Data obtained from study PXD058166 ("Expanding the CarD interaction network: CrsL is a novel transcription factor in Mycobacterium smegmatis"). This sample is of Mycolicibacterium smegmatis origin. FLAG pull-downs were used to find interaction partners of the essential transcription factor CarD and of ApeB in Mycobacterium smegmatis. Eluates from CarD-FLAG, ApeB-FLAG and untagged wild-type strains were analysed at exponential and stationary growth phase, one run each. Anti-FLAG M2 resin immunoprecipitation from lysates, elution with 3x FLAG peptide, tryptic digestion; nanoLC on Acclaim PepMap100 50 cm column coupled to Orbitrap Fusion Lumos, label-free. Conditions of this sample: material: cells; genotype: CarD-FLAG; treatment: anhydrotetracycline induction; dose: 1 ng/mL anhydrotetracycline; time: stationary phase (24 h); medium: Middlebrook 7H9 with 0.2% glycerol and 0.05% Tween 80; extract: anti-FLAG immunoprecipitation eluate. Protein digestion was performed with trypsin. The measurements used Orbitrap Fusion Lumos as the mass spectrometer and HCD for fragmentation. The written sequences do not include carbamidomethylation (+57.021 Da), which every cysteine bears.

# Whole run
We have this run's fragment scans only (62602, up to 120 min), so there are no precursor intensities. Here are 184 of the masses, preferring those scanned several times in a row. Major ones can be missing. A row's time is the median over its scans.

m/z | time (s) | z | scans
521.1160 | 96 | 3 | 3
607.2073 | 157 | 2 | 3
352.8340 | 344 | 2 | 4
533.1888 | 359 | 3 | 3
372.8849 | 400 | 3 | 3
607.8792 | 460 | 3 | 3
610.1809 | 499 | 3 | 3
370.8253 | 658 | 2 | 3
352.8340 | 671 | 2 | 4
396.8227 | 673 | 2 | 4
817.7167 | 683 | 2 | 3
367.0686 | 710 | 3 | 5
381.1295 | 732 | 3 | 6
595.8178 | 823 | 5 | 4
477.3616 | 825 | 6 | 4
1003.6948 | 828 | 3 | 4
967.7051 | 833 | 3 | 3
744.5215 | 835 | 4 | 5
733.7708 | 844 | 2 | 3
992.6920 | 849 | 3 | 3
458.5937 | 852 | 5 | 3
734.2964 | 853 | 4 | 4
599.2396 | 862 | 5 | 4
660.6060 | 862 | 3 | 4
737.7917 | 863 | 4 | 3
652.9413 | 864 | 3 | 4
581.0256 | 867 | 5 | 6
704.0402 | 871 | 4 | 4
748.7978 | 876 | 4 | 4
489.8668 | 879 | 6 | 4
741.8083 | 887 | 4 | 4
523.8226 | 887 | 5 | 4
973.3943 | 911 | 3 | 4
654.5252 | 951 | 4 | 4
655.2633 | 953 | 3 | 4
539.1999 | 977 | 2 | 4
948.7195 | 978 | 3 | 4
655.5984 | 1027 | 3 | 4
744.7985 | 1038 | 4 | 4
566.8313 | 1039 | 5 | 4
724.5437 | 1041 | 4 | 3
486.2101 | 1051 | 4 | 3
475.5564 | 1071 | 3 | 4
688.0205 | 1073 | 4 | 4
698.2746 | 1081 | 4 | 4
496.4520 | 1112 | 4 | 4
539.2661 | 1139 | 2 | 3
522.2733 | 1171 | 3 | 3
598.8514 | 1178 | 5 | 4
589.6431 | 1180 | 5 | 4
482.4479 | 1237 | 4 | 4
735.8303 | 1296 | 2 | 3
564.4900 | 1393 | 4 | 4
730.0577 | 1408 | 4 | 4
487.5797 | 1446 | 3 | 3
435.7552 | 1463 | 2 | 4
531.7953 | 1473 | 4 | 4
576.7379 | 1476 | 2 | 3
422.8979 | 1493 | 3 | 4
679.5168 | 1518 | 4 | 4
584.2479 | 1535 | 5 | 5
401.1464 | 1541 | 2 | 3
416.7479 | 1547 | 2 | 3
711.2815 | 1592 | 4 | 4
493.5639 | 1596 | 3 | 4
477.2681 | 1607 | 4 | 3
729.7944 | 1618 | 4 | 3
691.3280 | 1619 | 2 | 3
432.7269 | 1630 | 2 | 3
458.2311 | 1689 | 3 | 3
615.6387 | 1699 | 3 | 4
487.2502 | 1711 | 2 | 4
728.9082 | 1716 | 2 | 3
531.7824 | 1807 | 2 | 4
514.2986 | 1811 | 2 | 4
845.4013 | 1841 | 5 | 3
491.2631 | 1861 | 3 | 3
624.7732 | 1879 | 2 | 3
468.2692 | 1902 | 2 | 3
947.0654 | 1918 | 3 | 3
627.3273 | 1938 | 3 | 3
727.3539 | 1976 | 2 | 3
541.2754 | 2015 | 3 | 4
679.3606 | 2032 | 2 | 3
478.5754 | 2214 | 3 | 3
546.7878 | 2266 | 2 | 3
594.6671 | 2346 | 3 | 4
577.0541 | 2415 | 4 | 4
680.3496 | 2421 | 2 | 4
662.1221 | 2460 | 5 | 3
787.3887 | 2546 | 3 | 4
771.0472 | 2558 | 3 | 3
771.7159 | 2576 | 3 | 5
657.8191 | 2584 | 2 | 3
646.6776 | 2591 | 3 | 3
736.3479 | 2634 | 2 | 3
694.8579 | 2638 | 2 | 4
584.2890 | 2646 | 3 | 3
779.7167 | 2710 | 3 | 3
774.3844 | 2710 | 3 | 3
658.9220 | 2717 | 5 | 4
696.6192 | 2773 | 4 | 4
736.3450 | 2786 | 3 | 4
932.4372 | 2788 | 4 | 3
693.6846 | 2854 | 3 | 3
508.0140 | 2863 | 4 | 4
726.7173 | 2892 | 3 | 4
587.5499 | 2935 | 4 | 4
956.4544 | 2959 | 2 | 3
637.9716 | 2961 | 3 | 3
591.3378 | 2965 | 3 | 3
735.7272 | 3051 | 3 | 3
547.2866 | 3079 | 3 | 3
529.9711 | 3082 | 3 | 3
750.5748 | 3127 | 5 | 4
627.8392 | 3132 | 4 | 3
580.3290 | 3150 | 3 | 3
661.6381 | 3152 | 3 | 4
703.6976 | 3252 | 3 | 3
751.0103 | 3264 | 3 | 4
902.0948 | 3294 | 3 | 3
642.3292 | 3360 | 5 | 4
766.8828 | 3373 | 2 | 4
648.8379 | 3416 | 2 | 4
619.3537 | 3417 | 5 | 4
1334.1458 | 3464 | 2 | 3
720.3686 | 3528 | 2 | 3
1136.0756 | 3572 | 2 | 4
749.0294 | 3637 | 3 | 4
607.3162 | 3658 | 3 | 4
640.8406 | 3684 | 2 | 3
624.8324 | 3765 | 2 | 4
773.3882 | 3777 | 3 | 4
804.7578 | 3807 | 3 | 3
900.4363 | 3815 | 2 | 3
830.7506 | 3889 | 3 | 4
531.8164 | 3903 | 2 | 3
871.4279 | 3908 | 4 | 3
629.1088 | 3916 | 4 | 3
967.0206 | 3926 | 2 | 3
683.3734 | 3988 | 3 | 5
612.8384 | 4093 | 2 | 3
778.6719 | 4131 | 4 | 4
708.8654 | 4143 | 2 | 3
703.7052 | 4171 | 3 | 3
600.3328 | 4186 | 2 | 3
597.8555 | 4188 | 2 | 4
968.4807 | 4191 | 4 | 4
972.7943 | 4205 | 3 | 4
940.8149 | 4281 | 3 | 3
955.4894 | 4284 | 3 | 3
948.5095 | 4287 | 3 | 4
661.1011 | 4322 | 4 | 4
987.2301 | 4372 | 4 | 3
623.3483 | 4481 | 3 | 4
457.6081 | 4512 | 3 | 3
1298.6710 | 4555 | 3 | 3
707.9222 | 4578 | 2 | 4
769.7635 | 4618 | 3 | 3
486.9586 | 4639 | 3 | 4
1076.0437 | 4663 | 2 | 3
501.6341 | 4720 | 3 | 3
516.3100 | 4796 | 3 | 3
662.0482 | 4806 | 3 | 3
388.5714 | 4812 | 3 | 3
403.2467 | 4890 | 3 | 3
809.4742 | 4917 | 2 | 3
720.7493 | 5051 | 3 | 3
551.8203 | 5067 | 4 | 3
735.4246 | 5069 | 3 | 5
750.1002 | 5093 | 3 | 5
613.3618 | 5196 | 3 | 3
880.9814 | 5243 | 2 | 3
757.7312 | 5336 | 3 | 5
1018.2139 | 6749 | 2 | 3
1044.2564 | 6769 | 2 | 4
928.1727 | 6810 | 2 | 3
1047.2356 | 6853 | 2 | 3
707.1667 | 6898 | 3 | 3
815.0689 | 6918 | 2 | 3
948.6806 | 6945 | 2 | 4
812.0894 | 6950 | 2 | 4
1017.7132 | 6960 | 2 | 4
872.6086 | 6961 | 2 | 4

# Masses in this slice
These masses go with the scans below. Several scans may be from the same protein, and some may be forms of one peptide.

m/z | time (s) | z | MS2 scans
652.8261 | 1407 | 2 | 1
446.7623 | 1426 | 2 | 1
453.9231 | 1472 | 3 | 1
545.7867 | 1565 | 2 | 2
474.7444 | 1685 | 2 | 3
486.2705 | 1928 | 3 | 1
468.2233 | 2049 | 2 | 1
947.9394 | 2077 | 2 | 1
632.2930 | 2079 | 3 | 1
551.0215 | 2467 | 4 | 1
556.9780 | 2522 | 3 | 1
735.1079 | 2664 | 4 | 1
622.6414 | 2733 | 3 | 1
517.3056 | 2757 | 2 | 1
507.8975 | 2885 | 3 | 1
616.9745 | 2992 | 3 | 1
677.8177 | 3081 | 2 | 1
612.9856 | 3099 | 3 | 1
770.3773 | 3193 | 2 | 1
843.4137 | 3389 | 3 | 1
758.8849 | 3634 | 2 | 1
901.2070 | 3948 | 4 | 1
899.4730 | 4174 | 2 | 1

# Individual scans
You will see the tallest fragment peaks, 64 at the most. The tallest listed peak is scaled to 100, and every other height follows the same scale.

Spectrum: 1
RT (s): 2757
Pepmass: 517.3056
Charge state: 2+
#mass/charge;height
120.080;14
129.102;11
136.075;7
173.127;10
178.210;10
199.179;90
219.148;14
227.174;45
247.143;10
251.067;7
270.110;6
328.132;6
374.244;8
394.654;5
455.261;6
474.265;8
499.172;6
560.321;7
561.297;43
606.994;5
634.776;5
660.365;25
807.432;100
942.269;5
Peptide: LIFVSGLER
ID confidence: 0.99
Source protein: Amino acid permease superfamily protein (MSMEG_2525, A0QVC4)
Annotation: 120.080 imm. F, 199.179 a2, 219.148 internal-FV-CO, 227.174 b2, 247.143 internal-FV, 374.244 b3, 474.265 y4, 561.297 y5, 660.365 y6, 807.432 y7

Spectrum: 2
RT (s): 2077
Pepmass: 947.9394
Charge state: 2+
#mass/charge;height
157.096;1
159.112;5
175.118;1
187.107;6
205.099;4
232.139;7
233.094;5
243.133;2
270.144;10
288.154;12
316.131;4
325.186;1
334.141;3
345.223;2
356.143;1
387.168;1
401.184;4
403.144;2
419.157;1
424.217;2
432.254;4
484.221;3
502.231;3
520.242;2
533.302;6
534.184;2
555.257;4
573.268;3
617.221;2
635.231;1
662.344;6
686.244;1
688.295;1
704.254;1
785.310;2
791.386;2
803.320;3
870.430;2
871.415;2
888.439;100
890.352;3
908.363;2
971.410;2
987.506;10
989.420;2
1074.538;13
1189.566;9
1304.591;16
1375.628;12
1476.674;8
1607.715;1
Peptide: SVTMTADDSVPEETSIGR
ID confidence: 0.99
Source protein: Rmt2 (rmt2, Q2YHI2)
Annotation: 159.112 a2, 175.118 y1, 187.107 b2, 205.099 internal-TM-CO, 232.139 y2, 233.094 internal-TM, 270.144 b3-H2O, 288.154 b3, 316.131 internal-TMT-H2O, 334.141 internal-TMT, 345.223 y3, 356.143 internal-PEE, 401.184 b4-H2O, 403.144 internal-TADD, 419.157 internal-MTAD, 432.254 y4, 502.231 b5-H2O, 520.242 b5, 533.302 y5, 573.268 b6-H2O, 662.344 y6, 688.295 b7-H2O, 791.386 y7, 803.320 b8-H2O, 870.430 y8-H2O, 871.415 y8-NH3, 888.439 y8, 890.352 b9-H2O, 908.363 b9, 987.506 y9, 989.420 b10-H2O, 1074.538 y10, 1189.566 y11, 1304.591 y12, 1375.628 y13, 1476.674 y14, 1607.715 y15

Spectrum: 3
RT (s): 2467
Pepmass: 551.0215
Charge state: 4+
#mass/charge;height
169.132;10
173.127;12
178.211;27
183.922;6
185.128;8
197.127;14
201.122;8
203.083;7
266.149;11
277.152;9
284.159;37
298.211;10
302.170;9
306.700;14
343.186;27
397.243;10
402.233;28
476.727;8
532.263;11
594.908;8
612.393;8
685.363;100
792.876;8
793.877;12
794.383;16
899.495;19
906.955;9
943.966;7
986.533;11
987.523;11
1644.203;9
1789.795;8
Peptide: MAADLIYDHSEDLDPALRR
ID confidence: 0.60
Alternative assignments: anything else [0.40]
Source protein: Sensor histidine kinase MtrB (mtrB, A0QTK3), if the peptide is right
Annotation: 203.083 b2, 306.700 y5^2, 612.393 y5, 793.877 y13^2, 794.383 y13^2 isotope, 906.955 y15^2

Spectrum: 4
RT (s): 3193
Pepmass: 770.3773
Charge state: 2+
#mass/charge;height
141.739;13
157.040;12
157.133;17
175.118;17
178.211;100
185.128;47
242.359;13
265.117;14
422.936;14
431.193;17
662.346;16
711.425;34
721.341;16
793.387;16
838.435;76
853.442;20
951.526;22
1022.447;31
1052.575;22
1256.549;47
Peptide: LAVSFNDMAESLSR
ID confidence: 0.90
Source protein: Sensor histidine kinase MtrB (mtrB, A0QTK3)
Annotation: 157.133 a2, 175.118 y1, 185.128 b2, 662.346 y6, 793.387 y7, 1022.447 y9, 1256.549 y11

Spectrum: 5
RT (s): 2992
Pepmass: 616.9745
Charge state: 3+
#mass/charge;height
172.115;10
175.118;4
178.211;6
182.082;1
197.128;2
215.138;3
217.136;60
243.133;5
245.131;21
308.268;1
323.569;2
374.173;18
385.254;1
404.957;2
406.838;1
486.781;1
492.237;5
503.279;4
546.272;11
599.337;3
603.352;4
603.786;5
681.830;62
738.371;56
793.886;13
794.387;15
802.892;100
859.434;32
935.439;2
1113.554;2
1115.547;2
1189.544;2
Peptide: MLEIGVDRGGSLEMWR
ID confidence: 0.99
Source protein: Rmt2 (rmt2, Q2YHI2)
Annotation: 175.118 y1, 215.138 internal-LE-CO, 217.136 a2, 243.133 internal-LE, 245.131 b2, 374.173 b3, 492.237 y3, 546.272 y9^2, 603.786 y10^2, 681.830 y12^2, 738.371 y13^2, 793.886 y14-H2O^2, 794.387 y14-NH3^2, 802.892 y14^2, 859.434 y15^2, 935.439 y8, 1115.547 b11, 1189.544 y10-NH3

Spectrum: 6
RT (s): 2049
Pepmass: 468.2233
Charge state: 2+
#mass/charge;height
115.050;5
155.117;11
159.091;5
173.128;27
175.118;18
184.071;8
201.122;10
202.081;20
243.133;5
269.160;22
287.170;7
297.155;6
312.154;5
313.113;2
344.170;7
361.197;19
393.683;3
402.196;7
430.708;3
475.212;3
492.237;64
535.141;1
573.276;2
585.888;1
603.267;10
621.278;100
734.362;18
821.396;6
Against scan 5, the neutral mass is about 913.47 Da lighter. Shared peaks include that scan's y1 and y3. Shifted by that mass: scan 5's b11 to 202.081 (b3 here).
Peptide: GGSLEMWR
ID confidence: 0.99
Source protein: Rmt2 (rmt2, Q2YHI2)
Annotation: 115.050 b2, 159.091 imm. W, 173.128 internal-SL-CO, 175.118 y1, 184.071 b3-H2O, 201.122 internal-SL, 202.081 b3, 243.133 internal-LE, 297.155 b4-H2O, 344.170 y2-NH3, 361.197 y2, 402.196 y6-H2O^2, 430.708 y7-H2O^2, 475.212 y3-NH3, 492.237 y3, 603.267 y4-H2O, 621.278 y4, 734.362 y5, 821.396 y6

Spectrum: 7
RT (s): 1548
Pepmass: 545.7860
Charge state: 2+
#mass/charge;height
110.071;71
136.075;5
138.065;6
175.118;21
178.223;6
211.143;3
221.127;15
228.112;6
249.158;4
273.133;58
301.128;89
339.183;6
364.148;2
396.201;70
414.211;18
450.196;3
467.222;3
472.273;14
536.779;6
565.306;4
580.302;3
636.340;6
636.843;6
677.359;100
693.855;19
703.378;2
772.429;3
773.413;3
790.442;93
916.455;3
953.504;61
Peptide: HYLPIYER
ID confidence: 0.99
Source protein: Rmt2 (rmt2, Q2YHI2)
Annotation: 110.071 imm. H, 136.075 imm. Y, 175.118 y1, 211.143 internal-LP, 273.133 a2, 301.128 b2, 339.183 y5^2, 396.201 b3-H2O, 414.211 b3, 450.196 y3-NH3, 467.222 y3, 536.779 parent-H2O^2, 580.302 y4, 677.359 y5, 772.429 y6-H2O, 773.413 y6-NH3, 790.442 y6, 916.455 b7, 953.504 y7

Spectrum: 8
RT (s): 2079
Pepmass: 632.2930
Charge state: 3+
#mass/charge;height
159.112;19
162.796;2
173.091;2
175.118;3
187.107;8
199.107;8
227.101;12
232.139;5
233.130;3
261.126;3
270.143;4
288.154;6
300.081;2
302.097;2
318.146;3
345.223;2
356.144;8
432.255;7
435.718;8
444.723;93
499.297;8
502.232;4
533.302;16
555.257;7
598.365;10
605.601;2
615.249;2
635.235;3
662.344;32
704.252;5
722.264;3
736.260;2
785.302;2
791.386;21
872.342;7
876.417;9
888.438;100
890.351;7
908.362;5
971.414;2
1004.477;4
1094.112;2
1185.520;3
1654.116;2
Same neutral mass as scan 2, at another charge and at about the same time. Shared peaks include scan 2's y1, y2, y3, y4, y5, y6, y7 and y8.
Peptide: SVTMTADDSVPEETSIGR
ID confidence: 0.99
Source protein: Rmt2 (rmt2, Q2YHI2)
Annotation: 159.112 a2, 173.091 internal-TA, 175.118 y1, 187.107 b2, 199.107 internal-PE-CO, 227.101 internal-PE, 232.139 y2, 270.143 b3-H2O, 288.154 b3, 302.097 internal-ADD, 345.223 y3, 356.144 internal-PEE, 432.255 y4, 435.718 y8-H2O^2, 444.723 y8^2, 502.232 b5-H2O, 533.302 y5, 662.344 y6, 791.386 y7, 888.438 y8, 890.351 b9-H2O, 908.362 b9

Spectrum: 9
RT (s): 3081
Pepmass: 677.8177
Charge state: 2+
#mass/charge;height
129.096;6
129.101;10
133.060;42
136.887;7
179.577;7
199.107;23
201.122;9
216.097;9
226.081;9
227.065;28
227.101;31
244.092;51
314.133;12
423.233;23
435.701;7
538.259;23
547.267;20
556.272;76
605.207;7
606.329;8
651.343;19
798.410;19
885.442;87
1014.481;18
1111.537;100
Peptide: DQPESFIDFTR
ID confidence: 0.99
Source protein: Rmt2 (rmt2, Q2YHI2)
Annotation: 199.107 internal-PE-CO, 216.097 a2, 226.081 b2-H2O, 227.065 b2-NH3, 227.101 internal-PE, 244.092 b2, 314.133 internal-PES, 423.233 y3, 538.259 y4, 547.267 y9-H2O^2, 556.272 y9^2, 651.343 y5, 798.410 y6, 885.442 y7, 1014.481 y8, 1111.537 y9

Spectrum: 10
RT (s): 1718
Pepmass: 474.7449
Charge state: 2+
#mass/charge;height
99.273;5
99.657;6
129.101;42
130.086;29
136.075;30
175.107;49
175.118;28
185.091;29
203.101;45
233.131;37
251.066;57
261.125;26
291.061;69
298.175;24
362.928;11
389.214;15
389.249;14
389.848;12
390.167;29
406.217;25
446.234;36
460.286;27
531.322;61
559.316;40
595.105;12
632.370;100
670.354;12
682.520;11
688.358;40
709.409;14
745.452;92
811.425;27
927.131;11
Peptide: M(ox)LEIGVDR
ID confidence: 0.99
Source protein: Rmt2 (rmt2, Q2YHI2)
Annotation: 175.118 y1, 233.131 a2, 261.125 b2, 389.214 y3, 390.167 b3, 446.234 y4, 559.316 y5, 670.354 y6-H2O, 688.358 y6
Another precursor seems to contribute: TTLTAALTR/2 at m/z 474.28, with 203.101 b2, 389.249 y3, 460.286 y4, 531.322 y5, 632.370 y6, 745.452 y7

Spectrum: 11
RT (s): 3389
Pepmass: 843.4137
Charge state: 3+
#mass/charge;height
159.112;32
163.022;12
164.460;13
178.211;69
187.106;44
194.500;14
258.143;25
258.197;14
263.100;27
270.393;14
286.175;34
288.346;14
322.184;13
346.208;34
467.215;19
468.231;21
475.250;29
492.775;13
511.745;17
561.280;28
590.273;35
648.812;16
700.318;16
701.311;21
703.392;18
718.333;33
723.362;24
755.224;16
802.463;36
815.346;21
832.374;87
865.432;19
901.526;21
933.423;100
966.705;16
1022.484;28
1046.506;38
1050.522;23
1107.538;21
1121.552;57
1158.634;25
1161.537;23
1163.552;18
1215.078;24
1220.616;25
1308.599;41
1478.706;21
Peptide: VSQDDALAHLAVFDLTNQDEAQK
ID confidence: 0.99
Source protein: Amino acid permease superfamily protein (MSMEG_2525, A0QVC4)
Annotation: 159.112 a2, 187.106 b2, 258.143 y2-NH3, 263.100 internal-FD, 322.184 internal-LAH, 346.208 y3, 467.215 y8^2, 475.250 y4, 561.280 b11^2, 590.273 y5, 700.318 y6-H2O, 701.311 y6-NH3, 718.333 y6, 815.346 y7-NH3, 832.374 y7, 933.423 y8, 1046.506 y9, 1050.522 b10, 1107.538 y20^2, 1121.552 b11, 1161.537 y10, 1215.078 y22^2, 1220.616 b12, 1308.599 y11, 1478.706 y13
Another precursor seems to contribute: SVVLEEQVVDTVLQK/2 at m/z 843.47, with 286.175 b3, 703.392 y6, 802.463 y7, 901.526 y8, 1158.634 y10

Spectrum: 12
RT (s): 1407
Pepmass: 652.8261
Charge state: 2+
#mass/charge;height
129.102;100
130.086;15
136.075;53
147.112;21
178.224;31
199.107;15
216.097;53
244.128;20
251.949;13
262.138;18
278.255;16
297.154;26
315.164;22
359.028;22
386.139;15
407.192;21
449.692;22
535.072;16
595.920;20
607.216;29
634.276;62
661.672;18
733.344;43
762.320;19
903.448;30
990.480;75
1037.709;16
Peptide: NTVSGIVGGEESR
ID confidence: 0.90
Source protein: Sensor histidine kinase MtrB (mtrB, A0QTK3)
Annotation: 216.097 b2, 244.128 internal-VSG, 297.154 b3-H2O, 315.164 b3, 634.276 y6, 733.344 y7, 903.448 y9, 990.480 y10

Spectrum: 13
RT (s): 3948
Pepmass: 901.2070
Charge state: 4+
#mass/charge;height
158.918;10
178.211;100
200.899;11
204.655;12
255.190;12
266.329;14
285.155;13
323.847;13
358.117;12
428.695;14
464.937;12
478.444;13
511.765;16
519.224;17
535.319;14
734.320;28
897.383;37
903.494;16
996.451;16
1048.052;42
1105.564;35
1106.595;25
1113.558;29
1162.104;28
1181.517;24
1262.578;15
Peptide: HPGGGVDNYVGAGVIDPVAALTWEIPDGPEKAPFR
ID confidence: 0.60
Alternative assignments: anything else [0.40]
Source protein: Mycosin-1 (mycP1, A0QNL1), if the peptide is right
Annotation: 285.155 internal-VGAG, 734.320 b8, 897.383 b9, 996.451 b10, 1113.558 y10, 1262.578 b14-H2O

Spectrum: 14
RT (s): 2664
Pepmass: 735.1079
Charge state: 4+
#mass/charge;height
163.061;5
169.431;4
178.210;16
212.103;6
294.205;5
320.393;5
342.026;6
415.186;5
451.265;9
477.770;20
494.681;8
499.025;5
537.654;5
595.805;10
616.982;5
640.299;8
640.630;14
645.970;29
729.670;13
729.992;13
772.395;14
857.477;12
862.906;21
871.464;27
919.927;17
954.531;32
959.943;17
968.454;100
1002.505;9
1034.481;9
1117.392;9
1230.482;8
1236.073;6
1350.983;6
Peptide: KICATPTVMPNSNFADRPWANDYLR
ID confidence: 0.90
Source protein: Mycosin-1 (mycP1, A0QNL1)
Annotation: 212.103 internal-PN, 451.265 y3, 595.805 y9^2, 645.970 y16^3, 772.395 b7, 862.906 y14^2, 871.464 b8, 919.927 y15^2, 959.943 y16-NH3^2, 968.454 y16^2, 1002.505 b9

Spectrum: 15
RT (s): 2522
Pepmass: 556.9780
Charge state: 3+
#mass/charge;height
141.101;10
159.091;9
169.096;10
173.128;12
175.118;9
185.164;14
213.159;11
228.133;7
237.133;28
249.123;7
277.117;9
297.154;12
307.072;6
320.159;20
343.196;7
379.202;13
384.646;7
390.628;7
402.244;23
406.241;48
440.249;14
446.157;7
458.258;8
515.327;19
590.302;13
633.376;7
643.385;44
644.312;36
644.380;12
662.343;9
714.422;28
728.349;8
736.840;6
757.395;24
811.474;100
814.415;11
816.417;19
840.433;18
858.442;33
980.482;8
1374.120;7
Peptide: QRFPDLTPAQIINR
ID confidence: 0.99
Source protein: Mycosin-1 (mycP1, A0QNL1)
Annotation: 141.101 internal-PA-CO, 169.096 internal-PA, 175.118 y1, 228.133 internal-IN, 297.154 internal-PAQ, 379.202 b6^2, 402.244 y3, 406.241 y7^2, 515.327 y4, 643.385 y5, 644.312 b5, 714.422 y6, 757.395 b6, 811.474 y7, 840.433 b7-H2O, 858.442 b7

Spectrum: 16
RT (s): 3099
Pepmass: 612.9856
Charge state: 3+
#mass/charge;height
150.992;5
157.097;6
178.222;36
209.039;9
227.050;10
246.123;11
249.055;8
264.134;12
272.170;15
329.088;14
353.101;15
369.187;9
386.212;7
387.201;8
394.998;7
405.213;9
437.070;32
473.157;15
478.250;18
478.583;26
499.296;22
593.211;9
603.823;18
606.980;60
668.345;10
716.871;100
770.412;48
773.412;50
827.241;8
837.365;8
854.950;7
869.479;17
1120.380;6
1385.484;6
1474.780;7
Peptide: QYLPETTIVGVDINPR and a sodium ion in place of a proton (+21.982 Da), position not fixed by the fragments
ID confidence: 0.90
Source protein: Rmt2 (rmt2, Q2YHI2)
Annotation: 157.097 internal-VG, 264.134 a2, 272.170 y2, 369.187 y3-NH3, 386.212 y3, 387.201 b3-H2O, 405.213 b3, 478.250 y13^3, 478.583 y13^3 isotope, 499.296 y4, 606.980 parent-H2O^3, 668.345 y12^2, 716.871 y13^2, 770.412 y7, 773.412 y14^2, 837.365 b7-H2O, 854.950 y15^2, 869.479 y8

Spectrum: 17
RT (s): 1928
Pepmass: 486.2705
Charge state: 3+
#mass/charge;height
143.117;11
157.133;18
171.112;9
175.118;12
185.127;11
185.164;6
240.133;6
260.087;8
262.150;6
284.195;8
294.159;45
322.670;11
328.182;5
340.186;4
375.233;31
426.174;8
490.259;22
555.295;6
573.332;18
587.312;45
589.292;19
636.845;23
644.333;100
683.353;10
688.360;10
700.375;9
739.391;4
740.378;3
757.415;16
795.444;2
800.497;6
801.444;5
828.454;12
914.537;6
Peptide: QKMLQALGPDLSR
ID confidence: 0.99
Source protein: Rmt2 (rmt2, Q2YHI2)
Annotation: 143.117 internal-LG-CO, 157.133 internal-AL-CO, 171.112 internal-LG, 175.118 y1, 185.127 internal-AL, 240.133 b2-NH3, 262.150 y2, 294.159 y5^2, 322.670 y6^2, 375.233 y3, 490.259 y4, 587.312 y5, 644.333 y6, 683.353 b6-NH3, 700.375 b6, 757.415 y7, 795.444 b7-H2O, 828.454 y8

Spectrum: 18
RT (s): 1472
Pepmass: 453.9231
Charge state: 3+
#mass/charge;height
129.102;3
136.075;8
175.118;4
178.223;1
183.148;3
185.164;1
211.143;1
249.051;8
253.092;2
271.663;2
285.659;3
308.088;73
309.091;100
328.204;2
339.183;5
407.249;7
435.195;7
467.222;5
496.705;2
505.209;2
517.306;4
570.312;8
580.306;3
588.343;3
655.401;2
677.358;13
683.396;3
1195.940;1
Relative to scan 7, the neutral mass is about 269.19 Da heavier. Recurring here: scan 7's y1, y3, y4, y5 and y5^2. Shifted by that mass: that scan's b2 to 570.312 (b4 here), b3 to 683.396 (b5 here).
Peptide: LRHYLPIYER
ID confidence: 0.99
Source protein: Rmt2 (rmt2, Q2YHI2)
Annotation: 136.075 imm. Y, 175.118 y1, 285.659 b4^2, 339.183 y5^2, 407.249 b3, 467.222 y3, 570.312 b4, 580.306 y4, 655.401 a5, 677.358 y5, 683.396 b5

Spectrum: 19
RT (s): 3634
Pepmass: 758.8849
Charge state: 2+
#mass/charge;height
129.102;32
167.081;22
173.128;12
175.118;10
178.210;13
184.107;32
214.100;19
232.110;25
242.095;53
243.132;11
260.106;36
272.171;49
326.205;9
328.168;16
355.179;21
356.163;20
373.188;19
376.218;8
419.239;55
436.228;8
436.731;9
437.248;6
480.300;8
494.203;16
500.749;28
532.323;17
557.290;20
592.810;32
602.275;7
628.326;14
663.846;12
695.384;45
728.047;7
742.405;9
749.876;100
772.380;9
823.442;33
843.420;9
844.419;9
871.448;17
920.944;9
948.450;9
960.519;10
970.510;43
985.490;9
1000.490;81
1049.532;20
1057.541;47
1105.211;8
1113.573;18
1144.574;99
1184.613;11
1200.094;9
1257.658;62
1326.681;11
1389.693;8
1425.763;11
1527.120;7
Peptide: QMISSFQYLFPR
ID confidence: 0.99
Source protein: Rmt2 (rmt2, Q2YHI2)
Annotation: 175.118 y1, 232.110 a2, 242.095 b2-H2O, 260.106 b2, 272.171 y2, 355.179 b3-H2O, 356.163 b3-NH3, 373.188 b3, 419.239 y3, 532.323 y4, 695.384 y5, 749.876 parent-H2O^2, 823.442 y6, 970.510 y7, 1057.541 y8, 1144.574 y9, 1257.658 y10

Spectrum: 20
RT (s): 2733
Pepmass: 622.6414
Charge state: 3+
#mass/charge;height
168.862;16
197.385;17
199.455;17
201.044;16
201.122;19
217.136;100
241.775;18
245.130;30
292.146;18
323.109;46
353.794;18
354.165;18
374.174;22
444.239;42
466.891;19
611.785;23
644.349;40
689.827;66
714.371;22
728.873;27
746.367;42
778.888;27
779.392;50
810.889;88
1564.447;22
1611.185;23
Peptide: MLEIGVDRGGSLEM(ox)WR at M+1
ID confidence: 0.80
Alternative assignments: MLEIGVDRGGSLEMW(ox)R at M+1 [0.10]
Too few site-determining ions to place the modification firmly.
Source protein: Rmt2 (rmt2, Q2YHI2)
Annotation for the leading candidate: 201.122 internal-SL, 217.136 a2, 245.130 b2, 374.174 b3, 611.785 y10^2, 689.827 y12^2, 714.371 y13-CH4SO^2, 746.367 y13^2, 778.888 y14-CH4SO^2, 779.392 y14-CH4SO^2 isotope, 810.889 y14^2

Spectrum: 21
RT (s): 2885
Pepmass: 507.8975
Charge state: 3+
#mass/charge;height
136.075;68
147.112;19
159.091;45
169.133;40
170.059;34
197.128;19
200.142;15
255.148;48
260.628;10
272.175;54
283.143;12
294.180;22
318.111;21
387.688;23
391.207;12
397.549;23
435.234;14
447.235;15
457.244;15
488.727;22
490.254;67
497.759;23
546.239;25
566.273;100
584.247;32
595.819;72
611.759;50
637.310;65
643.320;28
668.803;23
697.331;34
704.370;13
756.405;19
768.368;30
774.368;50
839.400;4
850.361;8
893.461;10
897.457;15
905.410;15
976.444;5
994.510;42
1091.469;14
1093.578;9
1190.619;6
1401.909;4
Peptide: WLMDAMHAPYMR
ID confidence: 0.99
Source protein: Rmt2 (rmt2, Q2YHI2)
Annotation: 136.075 imm. Y, 159.091 imm. W, 272.175 a2, 318.111 internal-MDA, 387.688 y6^2, 488.727 y8^2, 546.239 b4, 566.273 y4, 611.759 y10^2, 637.310 y5, 774.368 y6, 905.410 y7, 976.444 y8, 1091.469 y9
Another precursor seems to contribute: M(ox)GHIELAAPVTHIWYFK/4 at m/z 508.01, with 147.112 y1, 294.180 y2, 457.244 y3, 584.247 b5, 643.320 y4, 697.331 b6, 756.405 y5, 768.368 b7, 839.400 b8, 893.461 y6, 994.510 y7, 1093.578 y8

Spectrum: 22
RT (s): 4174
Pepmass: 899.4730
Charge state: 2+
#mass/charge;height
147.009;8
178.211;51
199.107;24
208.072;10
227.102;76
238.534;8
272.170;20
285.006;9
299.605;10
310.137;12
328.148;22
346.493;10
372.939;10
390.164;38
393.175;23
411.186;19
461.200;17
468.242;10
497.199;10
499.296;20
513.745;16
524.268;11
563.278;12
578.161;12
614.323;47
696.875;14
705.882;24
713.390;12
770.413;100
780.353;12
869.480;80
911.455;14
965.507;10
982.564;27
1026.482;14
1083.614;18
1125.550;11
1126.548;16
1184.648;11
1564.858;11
Compared with scan 16, this peptide measures about 39.00 Da lighter. Shared peaks include that scan's y2, y4, y7 and y8.
Peptide: (pyro)-QYLPETTIVGVDINPR
ID confidence: 0.99
Source protein: Rmt2 (rmt2, Q2YHI2)
Annotation: 199.107 internal-PE-CO, 227.102 internal-PE, 272.170 y2, 310.137 internal-PET-H2O, 328.148 internal-PET, 499.296 y4, 614.323 y5, 696.875 y13-H2O^2, 705.882 y13^2, 713.390 y6, 770.413 y7, 869.480 y8, 911.455 b8-H2O, 982.564 y9, 1083.614 y10, 1184.648 y11

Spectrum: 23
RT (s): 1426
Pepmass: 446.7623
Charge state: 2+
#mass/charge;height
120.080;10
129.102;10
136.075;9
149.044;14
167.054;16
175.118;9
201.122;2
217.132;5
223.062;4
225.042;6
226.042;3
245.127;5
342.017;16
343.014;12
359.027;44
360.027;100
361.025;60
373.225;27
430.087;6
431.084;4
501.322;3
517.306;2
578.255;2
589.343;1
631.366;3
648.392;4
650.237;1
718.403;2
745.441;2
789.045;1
Peptide: FPFVARR
ID confidence: 0.80
Alternative assignments: anything else [0.20]
Source protein: Rmt2 (rmt2, Q2YHI2), if the peptide is right
Annotation: 120.080 imm. F, 175.118 y1, 217.132 a2, 245.127 b2, 373.225 y6^2, 501.322 y4, 631.366 y5-NH3, 648.392 y5, 718.403 b6, 745.441 y6

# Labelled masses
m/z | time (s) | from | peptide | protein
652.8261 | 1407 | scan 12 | NTVSGIVGGEESR | mtrB
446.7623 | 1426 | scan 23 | FPFVARR (uncertain) | rmt2, if the peptide is right
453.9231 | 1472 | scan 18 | LRHYLPIYER | rmt2
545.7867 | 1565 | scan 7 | HYLPIYER | rmt2
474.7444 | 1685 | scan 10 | M(ox)LEIGVDR | rmt2
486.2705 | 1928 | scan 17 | QKMLQALGPDLSR | rmt2
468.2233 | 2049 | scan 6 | GGSLEMWR | rmt2
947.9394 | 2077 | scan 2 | SVTMTADDSVPEETSIGR | rmt2
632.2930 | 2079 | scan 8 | SVTMTADDSVPEETSIGR | rmt2
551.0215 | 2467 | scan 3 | MAADLIYDHSEDLDPALRR (uncertain) | mtrB, if the peptide is right
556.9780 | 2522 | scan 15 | QRFPDLTPAQIINR | mycP1
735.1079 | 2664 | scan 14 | KICATPTVMPNSNFADRPWANDYLR | mycP1
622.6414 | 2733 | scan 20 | MLEIGVDRGGSLEM(ox)WR at M+1 (site uncertain) | rmt2
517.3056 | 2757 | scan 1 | LIFVSGLER | Amino acid permease superfamily protein (A0QVC4)
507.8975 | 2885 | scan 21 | WLMDAMHAPYMR | rmt2
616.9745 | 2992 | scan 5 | MLEIGVDRGGSLEMWR | rmt2
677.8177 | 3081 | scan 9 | DQPESFIDFTR | rmt2
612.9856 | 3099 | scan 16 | QYLPETTIVGVDINPR and a sodium ion in place of a proton (+21.982 Da), position not fixed by the fragments | rmt2
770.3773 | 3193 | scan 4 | LAVSFNDMAESLSR | mtrB
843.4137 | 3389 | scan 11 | VSQDDALAHLAVFDLTNQDEAQK | Amino acid permease superfamily protein (A0QVC4)
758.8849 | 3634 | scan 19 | QMISSFQYLFPR | rmt2
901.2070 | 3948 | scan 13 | HPGGGVDNYVGAGVIDPVAALTWEIPDGPEKAPFR (uncertain) | mycP1, if the peptide is right
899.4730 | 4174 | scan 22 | (pyro)-QYLPETTIVGVDINPR | rmt2

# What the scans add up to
- Scans 1 and 11: 2 peptides of Amino acid permease superfamily protein (MSMEG_2525, A0QVC4). These scans cover residues 304-312 and 464-486 of its 486 residues.
- Scans 2, 5, 6, 7, 8, 9, 10, 16, 17, 18, 19, 20, 21 and 22: 11 peptides of Rmt2 (rmt2, Q2YHI2). These scans cover residues 57-87, 98-107, 115-146, 193-204 and 226-248 of its 302 residues. Scan 23 may belong here too.
- Scans 4 and 12: 2 peptides of Sensor histidine kinase MtrB (mtrB, A0QTK3). These scans cover residues 86-98 and 270-283 of its 553 residues. Scan 3 may belong here too.
- Scans 14 and 15: 2 peptides of Mycosin-1 (mycP1, A0QNL1). These scans cover residues 49-73 and 349-362 of its 449 residues. Scan 13 may belong here too.